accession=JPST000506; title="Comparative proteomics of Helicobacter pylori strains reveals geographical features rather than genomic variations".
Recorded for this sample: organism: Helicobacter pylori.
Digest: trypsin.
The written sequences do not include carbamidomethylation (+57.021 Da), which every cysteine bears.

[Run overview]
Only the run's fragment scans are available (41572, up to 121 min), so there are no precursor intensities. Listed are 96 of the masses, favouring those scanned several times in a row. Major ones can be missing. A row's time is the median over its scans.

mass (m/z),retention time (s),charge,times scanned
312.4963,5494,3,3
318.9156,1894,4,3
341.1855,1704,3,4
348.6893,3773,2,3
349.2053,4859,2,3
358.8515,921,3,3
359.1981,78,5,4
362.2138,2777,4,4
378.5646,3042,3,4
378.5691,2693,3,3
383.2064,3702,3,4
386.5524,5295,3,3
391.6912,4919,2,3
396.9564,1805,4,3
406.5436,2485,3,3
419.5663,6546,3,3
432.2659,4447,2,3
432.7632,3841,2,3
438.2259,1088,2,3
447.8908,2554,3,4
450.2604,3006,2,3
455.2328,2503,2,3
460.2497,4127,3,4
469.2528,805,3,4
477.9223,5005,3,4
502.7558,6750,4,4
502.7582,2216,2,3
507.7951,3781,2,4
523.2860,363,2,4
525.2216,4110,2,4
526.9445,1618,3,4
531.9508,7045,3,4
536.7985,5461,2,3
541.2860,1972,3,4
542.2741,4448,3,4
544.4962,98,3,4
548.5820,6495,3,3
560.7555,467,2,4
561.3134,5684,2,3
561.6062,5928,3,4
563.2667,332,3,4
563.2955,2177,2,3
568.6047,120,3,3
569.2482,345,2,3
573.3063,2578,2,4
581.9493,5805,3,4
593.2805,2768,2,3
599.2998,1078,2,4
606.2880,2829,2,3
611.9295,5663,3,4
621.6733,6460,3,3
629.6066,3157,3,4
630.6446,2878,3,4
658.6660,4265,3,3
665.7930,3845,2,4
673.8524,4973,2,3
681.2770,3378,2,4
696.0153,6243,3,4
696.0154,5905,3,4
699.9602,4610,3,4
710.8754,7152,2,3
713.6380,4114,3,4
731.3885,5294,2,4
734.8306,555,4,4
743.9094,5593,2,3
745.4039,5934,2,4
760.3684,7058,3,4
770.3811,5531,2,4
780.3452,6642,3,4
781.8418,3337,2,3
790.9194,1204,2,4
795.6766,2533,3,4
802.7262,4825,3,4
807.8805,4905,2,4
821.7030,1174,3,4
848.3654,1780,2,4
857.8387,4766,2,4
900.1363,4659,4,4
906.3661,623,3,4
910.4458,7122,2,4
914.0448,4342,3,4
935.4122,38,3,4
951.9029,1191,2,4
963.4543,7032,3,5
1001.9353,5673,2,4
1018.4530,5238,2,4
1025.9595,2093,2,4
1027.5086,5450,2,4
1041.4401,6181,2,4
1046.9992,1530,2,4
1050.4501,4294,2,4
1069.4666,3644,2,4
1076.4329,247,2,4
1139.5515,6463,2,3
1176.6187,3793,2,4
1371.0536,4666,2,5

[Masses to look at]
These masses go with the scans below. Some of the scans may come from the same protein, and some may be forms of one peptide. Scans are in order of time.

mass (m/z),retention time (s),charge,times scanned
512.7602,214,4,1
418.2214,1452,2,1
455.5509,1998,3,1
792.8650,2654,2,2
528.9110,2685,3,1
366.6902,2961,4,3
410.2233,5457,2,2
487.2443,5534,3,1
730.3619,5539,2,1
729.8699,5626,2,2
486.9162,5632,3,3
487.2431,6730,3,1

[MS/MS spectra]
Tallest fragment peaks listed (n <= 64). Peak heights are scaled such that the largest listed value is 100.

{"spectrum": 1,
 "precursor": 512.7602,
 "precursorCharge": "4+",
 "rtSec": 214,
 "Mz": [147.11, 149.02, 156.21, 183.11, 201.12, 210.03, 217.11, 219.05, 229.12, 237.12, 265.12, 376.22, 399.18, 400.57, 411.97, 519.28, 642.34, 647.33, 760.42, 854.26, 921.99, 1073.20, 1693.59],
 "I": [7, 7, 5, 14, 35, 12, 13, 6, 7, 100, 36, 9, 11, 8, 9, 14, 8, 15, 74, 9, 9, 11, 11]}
What each peak is: no assignments
Candidate peptides: not identified

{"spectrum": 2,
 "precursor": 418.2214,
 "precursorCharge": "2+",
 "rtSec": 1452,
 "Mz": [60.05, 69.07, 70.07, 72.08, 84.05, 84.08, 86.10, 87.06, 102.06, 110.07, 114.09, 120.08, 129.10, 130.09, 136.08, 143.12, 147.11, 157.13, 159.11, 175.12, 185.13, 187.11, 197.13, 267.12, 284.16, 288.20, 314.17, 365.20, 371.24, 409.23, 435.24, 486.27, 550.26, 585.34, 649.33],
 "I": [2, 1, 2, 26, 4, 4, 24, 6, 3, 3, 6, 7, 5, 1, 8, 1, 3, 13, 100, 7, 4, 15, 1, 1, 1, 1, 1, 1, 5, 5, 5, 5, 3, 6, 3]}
What each peak is: {"y1 +R": 175.12, "y2 +I": 288.20, "y3 +M[+15.9949]": 435.24, "y4 +D": 550.26, "y5 +V": 649.33, "b2 +SV": 187.11, "y3-CH4SO": 371.24, "y5-CH4SO": 585.34, "a1": 60.05, "a2": 159.11, "int. VVD": 314.17, "imm V": 72.08, "imm L/I": 86.10}
Candidate peptides:
- SVVDM[+15.9949]IR	0.99

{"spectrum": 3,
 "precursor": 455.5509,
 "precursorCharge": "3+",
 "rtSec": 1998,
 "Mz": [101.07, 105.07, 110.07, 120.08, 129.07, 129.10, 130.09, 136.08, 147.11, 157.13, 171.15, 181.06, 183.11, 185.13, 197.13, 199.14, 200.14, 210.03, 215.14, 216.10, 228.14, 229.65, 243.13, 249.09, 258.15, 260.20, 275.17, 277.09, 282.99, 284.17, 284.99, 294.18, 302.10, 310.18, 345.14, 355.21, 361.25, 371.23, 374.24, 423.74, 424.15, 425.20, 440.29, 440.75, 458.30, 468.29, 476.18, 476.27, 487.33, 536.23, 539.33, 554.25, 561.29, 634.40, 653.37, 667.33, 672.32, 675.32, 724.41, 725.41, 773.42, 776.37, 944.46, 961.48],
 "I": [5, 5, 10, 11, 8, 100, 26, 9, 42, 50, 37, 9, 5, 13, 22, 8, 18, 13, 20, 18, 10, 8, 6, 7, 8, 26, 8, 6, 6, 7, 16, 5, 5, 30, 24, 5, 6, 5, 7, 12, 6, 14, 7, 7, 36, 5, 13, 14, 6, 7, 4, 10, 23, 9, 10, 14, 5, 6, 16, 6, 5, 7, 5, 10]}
What each peak is: {"y1 +K": 147.11, "y2 +I": 260.20, "y5 +GED": 561.29, "y7 +SQ": 776.37, "b2 +SQ": 216.10, "b3 +E": 345.14, "b4 +M": 476.18, "y1-H2O": 129.10, "y1-NH3": 130.09, "y6-NH3": 672.32, "int. GED": 302.10, "imm Q": 101.07}
Candidate peptides:
- SQEMISQGEDIK	0.99
Another precursor seems to contribute: M[+15.9949]EFLVQK/2 at m/z 455.74, with y2 275.17, b2 277.09, y3 374.24, b3 424.15, y4 487.33, y5 634.40

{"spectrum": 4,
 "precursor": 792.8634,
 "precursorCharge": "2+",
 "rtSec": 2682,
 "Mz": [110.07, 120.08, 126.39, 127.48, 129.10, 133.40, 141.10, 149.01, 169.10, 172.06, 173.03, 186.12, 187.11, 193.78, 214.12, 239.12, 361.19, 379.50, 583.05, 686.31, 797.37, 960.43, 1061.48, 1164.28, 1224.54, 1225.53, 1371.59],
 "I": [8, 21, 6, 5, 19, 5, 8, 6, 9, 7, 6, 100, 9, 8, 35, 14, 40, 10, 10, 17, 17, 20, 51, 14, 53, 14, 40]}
What each peak is: {"y6": 797.37, "y7 +Y": 960.43, "y8 +T": 1061.48, "y9 +Y": 1224.54, "y10 +F": 1371.59, "y10²⁺": 686.31, "b2 +NV": 214.12, "b3 +F": 361.19, "a2": 186.12, "imm H": 110.07, "imm F": 120.08}
Candidate peptides:
- NVFYTYNNHQER	0.90

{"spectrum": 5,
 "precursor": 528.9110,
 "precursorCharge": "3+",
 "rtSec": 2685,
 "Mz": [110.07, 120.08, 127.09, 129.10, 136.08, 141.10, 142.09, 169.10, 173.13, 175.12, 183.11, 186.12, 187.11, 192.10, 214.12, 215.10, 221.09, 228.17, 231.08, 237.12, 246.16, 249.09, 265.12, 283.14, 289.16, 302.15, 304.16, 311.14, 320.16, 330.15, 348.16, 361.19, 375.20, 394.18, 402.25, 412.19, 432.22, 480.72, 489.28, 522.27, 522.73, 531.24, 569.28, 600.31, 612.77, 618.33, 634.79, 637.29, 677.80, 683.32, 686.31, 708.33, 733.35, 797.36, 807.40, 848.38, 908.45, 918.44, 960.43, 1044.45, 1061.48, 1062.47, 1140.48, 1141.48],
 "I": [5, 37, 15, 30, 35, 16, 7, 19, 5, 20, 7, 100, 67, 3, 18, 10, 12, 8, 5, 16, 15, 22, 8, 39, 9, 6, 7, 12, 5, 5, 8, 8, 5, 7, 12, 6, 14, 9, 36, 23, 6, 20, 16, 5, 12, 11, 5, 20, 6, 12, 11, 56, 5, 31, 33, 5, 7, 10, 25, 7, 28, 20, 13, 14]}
Same neutral mass as scan 4, in a different charge state and at about the same time. Shared peaks include that scan's b2, b3, y6, y7, y8 and y10²⁺.
What each peak is: {"y1 +R": 175.12, "y2 +E": 304.16, "y3 +Q": 432.22, "y4 +H": 569.28, "y5 +N": 683.32, "y6 +N": 797.36, "y7 +Y": 960.43, "y7²⁺": 480.72, "y8 +T": 1061.48, "y8²⁺": 531.24, "y9²⁺ +Y": 612.77, "y10²⁺ +F": 686.31, "b2 +NV": 214.12, "b3 +F": 361.19, "y8-NH3": 1044.45, "y8-NH3²⁺": 522.73, "y10-NH3²⁺": 677.80, "a2": 186.12, "int. FYT-H2O": 394.18, "int. FYT": 412.19, "imm H": 110.07, "imm F": 120.08, "imm Y": 136.08}
Candidate peptides:
- NVFYTYNNHQER	0.99
Another precursor seems to contribute: M[+15.9949]TVADFEAR/2 at m/z 528.25, with y2 246.16, b2 249.09, b3 348.16, y3 375.20, y4 522.27, y5 637.29, y6 708.33, y7 807.40, y8 908.45

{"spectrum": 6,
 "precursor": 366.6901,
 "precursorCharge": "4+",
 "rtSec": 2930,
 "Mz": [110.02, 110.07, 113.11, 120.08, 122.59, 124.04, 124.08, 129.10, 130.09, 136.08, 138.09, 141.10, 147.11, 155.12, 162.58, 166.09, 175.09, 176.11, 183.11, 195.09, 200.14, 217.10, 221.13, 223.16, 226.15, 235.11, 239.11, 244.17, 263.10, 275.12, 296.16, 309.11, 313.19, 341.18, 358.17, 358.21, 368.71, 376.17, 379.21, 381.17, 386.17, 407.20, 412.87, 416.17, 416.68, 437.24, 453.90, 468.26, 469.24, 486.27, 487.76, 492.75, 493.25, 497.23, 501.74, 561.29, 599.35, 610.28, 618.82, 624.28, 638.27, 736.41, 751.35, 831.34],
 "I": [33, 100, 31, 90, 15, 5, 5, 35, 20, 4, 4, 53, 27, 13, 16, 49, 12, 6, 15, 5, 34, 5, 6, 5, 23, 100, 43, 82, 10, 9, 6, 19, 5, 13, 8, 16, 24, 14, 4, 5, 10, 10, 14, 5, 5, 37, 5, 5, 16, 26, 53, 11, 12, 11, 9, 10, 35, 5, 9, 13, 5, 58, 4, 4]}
What each peak is: {"y1 +K": 147.11, "y2 +P": 244.17, "y2²⁺": 122.59, "y3 +N": 358.21, "y4 +Q": 486.27, "y5 +I": 599.35, "y6 +H": 736.41, "y6²⁺": 368.71, "y7²⁺ +H": 437.24, "y8²⁺ +T": 487.76, "y9²⁺ +F": 561.29, "y10²⁺ +D": 618.82, "y10³⁺": 412.87, "y1-H2O": 129.10, "y1-NH3": 130.09, "y2-H2O": 226.15, "y3-NH3": 341.18, "y4-H2O": 468.26, "y4-NH3": 469.24, "a2": 200.14, "int. DF-CO": 235.11, "int. TH": 239.11, "int. DF": 263.10, "int. HH": 275.12, "int. THH": 376.17, "int. HIQ": 379.21, "int. HIQN": 493.25, "imm H": 110.07, "imm F": 120.08}
Candidate peptides:
- NLDFTHHIQNPK	0.99

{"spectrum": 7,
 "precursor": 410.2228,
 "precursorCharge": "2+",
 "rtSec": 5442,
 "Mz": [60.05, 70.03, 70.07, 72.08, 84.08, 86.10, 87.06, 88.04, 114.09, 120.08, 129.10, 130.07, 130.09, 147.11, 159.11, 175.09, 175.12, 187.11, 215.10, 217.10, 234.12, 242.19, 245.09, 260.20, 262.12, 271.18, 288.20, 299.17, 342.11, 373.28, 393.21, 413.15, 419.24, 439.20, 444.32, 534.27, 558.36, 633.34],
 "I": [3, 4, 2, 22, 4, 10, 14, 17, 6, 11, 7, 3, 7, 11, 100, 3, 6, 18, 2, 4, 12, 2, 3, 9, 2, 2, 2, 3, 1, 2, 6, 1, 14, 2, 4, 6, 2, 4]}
Against scan 2, this peptide measures about 16.00 Da lighter. Shared peaks include that scan's b2, y1 and y2. Moved by the same mass: that scan's y3 to 419.24, y4 to 534.27, y5 to 633.34.
What each peak is: {"y1 +R": 175.12, "y2 +I": 288.20, "y3 +M": 419.24, "y4 +D": 534.27, "y5 +V": 633.34, "b2 +SV": 187.11, "y2-NH3": 271.18, "a1": 60.05, "a2": 159.11, "int. VD": 215.10, "imm V": 72.08, "imm L/I": 86.10, "imm D": 88.04}
Candidate peptides:
- SVVDMIR	0.99

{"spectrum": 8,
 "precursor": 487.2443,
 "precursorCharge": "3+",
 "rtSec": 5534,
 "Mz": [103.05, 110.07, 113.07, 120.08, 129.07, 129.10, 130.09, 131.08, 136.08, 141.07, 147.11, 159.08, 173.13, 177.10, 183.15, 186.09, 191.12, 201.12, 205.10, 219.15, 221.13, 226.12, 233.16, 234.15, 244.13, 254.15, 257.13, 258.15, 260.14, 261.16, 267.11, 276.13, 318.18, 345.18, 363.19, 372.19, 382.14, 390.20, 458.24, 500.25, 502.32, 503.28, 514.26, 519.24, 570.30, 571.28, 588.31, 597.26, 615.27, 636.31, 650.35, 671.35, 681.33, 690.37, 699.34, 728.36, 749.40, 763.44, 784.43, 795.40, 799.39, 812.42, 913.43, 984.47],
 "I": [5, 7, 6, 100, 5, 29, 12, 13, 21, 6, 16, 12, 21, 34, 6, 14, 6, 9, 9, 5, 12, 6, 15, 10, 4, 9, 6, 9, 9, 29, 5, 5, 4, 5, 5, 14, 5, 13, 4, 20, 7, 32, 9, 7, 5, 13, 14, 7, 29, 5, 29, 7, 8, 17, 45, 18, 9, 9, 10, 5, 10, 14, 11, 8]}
What each peak is: {"y1 +K": 147.11, "y2 +S": 234.15, "y3 +E": 363.19, "y4 +H": 500.25, "y5 +N[+0.9840]": 615.27, "y6 +L": 728.36, "y7 +A": 799.39, "y8 +N": 913.43, "y9 +A": 984.47, "b2 +AS": 159.08, "y1-H2O": 129.10, "y1-NH3": 130.09, "y3-H2O": 345.18, "y5-H2O": 597.26, "b2-H2O": 141.07, "b3-H2O": 254.15, "b5-H2O": 458.24, "a2": 131.08, "int. ANA": 257.13, "int. SLG": 258.15, "int. GFA": 276.13, "int. LGF": 318.18, "int. N[+0.9840]HE": 382.14, "imm H": 110.07, "imm F": 120.08}
Candidate peptides:
- ASLGFANALN[+0.9840]HESK	0.99

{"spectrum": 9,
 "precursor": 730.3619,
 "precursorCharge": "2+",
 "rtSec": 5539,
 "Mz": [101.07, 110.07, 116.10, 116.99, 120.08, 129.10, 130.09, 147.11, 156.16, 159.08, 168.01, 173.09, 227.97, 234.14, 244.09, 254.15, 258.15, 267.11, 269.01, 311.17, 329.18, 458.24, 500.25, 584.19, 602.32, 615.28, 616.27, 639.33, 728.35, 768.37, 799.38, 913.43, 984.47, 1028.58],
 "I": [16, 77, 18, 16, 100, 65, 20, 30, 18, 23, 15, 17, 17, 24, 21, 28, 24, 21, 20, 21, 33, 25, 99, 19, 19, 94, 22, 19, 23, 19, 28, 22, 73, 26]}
Same neutral mass as scan 8, at another charge and at about the same time. Shared peaks include that scan's y1, y2, y4, y5, y6, y7, y8 and y9.
What each peak is: {"y1 +K": 147.11, "y2 +S": 234.14, "y4 +HE": 500.25, "y5 +N[+0.9840]": 615.28, "y6 +L": 728.35, "y7 +A": 799.38, "y8 +N": 913.43, "y9 +A": 984.47, "b2 +AS": 159.08, "b4 +LG": 329.18, "y1-H2O": 129.10, "y1-NH3": 130.09, "b3-H2O": 254.15, "b4-H2O": 311.17, "b5-H2O": 458.24, "int. SLG": 258.15, "int. HE": 267.11, "imm H": 110.07, "imm F": 120.08}
Candidate peptides:
- ASLGFANALN[+0.9840]HESK	0.99

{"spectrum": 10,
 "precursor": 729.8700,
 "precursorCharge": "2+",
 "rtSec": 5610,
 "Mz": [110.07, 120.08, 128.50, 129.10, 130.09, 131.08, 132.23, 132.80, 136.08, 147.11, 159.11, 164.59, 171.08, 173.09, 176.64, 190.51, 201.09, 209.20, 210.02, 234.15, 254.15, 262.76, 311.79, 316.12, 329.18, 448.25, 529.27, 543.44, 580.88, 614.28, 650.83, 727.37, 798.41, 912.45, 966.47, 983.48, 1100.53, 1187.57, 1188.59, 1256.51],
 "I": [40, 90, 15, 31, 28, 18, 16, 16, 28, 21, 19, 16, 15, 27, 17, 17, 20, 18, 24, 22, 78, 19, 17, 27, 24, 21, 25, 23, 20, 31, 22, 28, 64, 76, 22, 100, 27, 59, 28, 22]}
Compared with scan 9, this peptide measures about 0.98 Da lighter. Recurring here: that scan's b4, y1 and y2. Moved by the same mass: scan 9's y5 to 614.28, y6 to 727.37, y7 to 798.41, y8 to 912.45, y9 to 983.48.
What each peak is: {"y1 +K": 147.11, "y2 +S": 234.15, "y5 +NHE": 614.28, "y6 +L": 727.37, "y7 +A": 798.41, "y8 +N": 912.45, "y9 +A": 983.48, "y11 +GF": 1187.57, "y12²⁺ +L": 650.83, "b4": 329.18, "y1-H2O": 129.10, "y1-NH3": 130.09, "y9-NH3": 966.47, "b3-H2O": 254.15, "b6-H2O": 529.27, "a2": 131.08, "imm H": 110.07, "imm F": 120.08}
Candidate peptides:
- ASLGFANALNHESK	0.99

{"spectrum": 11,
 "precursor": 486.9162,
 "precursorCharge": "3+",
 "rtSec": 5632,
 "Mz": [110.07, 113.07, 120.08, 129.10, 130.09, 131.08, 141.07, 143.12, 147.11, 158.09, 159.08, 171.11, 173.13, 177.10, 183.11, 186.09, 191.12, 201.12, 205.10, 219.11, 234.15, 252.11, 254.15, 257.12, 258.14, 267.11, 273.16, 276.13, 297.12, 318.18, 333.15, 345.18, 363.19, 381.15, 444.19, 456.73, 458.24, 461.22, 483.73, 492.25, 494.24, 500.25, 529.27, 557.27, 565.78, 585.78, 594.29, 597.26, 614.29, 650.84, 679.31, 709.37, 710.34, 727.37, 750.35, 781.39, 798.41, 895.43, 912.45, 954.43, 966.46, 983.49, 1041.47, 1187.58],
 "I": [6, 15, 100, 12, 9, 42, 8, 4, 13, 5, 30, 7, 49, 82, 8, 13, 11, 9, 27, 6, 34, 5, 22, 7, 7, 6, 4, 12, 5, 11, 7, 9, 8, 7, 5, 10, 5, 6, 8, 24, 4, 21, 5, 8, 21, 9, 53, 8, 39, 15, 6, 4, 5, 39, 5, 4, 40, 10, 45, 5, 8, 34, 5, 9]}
The same neutral mass as scan 10, in a different charge state and at about the same time. Recurring here: that scan's y2, y5, y6, y7, y8, y9, y11 and y12²⁺.
What each peak is: {"y1 +K": 147.11, "y2 +S": 234.15, "y3 +E": 363.19, "y4 +H": 500.25, "y5 +N": 614.29, "y6 +L": 727.37, "y7 +A": 798.41, "y8 +N": 912.45, "y8²⁺": 456.73, "y9 +A": 983.49, "y9²⁺": 492.25, "y10²⁺ +F": 565.78, "y11 +G": 1187.58, "y11²⁺": 594.29, "y12²⁺ +L": 650.84, "b2 +AS": 159.08, "y1-H2O": 129.10, "y1-NH3": 130.09, "y3-H2O": 345.18, "y5-NH3": 597.26, "y6-H2O": 709.37, "y6-NH3": 710.34, "y7-NH3": 781.39, "y8-NH3": 895.43, "y9-NH3": 966.46, "y9-NH3²⁺": 483.73, "y10-NH3²⁺": 557.27, "y11-NH3²⁺": 585.78, "b2-H2O": 141.07, "b3-H2O": 254.15, "b5-H2O": 458.24, "b6-H2O": 529.27, "a2": 131.08, "int. LG-CO": 143.12, "int. AN-CO": 158.09, "int. LG": 171.11, "int. SL-CO": 173.13, "int. GF-CO": 177.10, "int. SL-H2O": 183.11, "int. AN": 186.09, "int. FA-CO": 191.12, "int. SL": 201.12, "int. GF": 205.10, "int. FA": 219.11, "int. NH": 252.11, "int. ANA": 257.12, "int. SLG": 258.14, "int. HE": 267.11, "int. GFA": 276.13, "int. LGF": 318.18, "int. FAN": 333.15, "int. NHE": 381.15, "int. LNHE": 494.24, "imm H": 110.07, "imm F": 120.08}
Candidate peptides:
- ASLGFANALNHESK	0.99

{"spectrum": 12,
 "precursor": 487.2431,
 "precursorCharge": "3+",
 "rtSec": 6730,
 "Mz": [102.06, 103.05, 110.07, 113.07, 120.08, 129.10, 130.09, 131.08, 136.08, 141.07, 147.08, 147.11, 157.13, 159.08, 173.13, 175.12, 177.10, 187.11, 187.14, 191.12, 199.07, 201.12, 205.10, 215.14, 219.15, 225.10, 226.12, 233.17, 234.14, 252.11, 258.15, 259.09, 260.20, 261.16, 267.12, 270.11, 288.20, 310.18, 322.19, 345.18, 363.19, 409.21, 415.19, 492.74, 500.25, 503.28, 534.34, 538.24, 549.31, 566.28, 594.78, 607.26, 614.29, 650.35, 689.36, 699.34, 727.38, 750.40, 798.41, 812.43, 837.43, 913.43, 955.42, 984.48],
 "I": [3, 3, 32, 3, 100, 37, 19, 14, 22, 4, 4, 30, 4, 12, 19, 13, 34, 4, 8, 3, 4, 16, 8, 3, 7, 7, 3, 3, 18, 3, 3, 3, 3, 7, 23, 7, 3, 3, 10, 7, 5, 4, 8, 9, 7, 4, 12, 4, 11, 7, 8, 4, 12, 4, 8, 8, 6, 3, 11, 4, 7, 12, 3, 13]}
Same neutral mass as scan 9, in a different charge state, but 20 min later. A modification may sit on another residue here, which would move the fragments between the two sites. The peaks in common include that scan's b2, y1, y2, y4, y8 and y9.
What each peak is: {"y1 +K": 147.11, "y2 +S": 234.14, "y3 +E": 363.19, "y4 +H": 500.25, "y5 +N": 614.29, "y6 +L": 727.38, "y7 +A": 798.41, "y8 +N[+0.9840]": 913.43, "y9 +A": 984.48, "y9²⁺": 492.74, "y10²⁺ +F": 566.28, "y11²⁺ +G": 594.78, "b2 +AS": 159.08, "y1-H2O": 129.10, "y1-NH3": 130.09, "y3-H2O": 345.18, "b2-H2O": 141.07, "a2": 131.08, "int. SL-CO": 173.13, "int. GF-CO": 177.10, "int. SL": 201.12, "int. GF": 205.10, "int. NH": 252.11, "int. SLG": 258.15, "imm E": 102.06, "imm H": 110.07, "imm F": 120.08}
Candidate peptides:
- ASLGFAN[+0.9840]ALNHESK	0.99

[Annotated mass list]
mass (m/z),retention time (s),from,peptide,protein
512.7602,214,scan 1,no label,-
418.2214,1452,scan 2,SVVDM[+15.9949]IR,Methyl-accepting chemotaxis protein (A0AB74KLL5)
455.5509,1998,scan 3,SQEMISQGEDIK,Methyl-accepting chemotaxis protein (A0AB74KLL5)
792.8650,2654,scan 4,NVFYTYNNHQER,Outer membrane beta-barrel protein (A0AAE7TRQ2)
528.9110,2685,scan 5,NVFYTYNNHQER,Outer membrane beta-barrel protein (A0AAE7TRQ2)
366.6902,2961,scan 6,NLDFTHHIQNPK,Methyl-accepting chemotaxis protein (A0AB74KLL5)
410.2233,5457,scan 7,SVVDMIR,Methyl-accepting chemotaxis protein (A0AB74KLL5)
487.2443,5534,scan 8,ASLGFANALN[+0.9840]HESK,Methyl-accepting chemotaxis protein (A0AB74KLL5)
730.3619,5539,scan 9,ASLGFANALN[+0.9840]HESK,Methyl-accepting chemotaxis protein (A0AB74KLL5)
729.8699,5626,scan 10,ASLGFANALNHESK,Methyl-accepting chemotaxis protein (A0AB74KLL5)
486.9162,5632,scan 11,ASLGFANALNHESK,Methyl-accepting chemotaxis protein (A0AB74KLL5)
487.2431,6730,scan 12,ASLGFAN[+0.9840]ALNHESK,Methyl-accepting chemotaxis protein (A0AB74KLL5)

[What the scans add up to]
- Scans 2, 3, 6, 7, 8, 9, 10, 11 and 12: 4 peptides of Methyl-accepting chemotaxis protein (EGM89_02195, A0AB74KLL5). These scans cover residues 450-461, 481-494 and 535-553 of its 673 residues.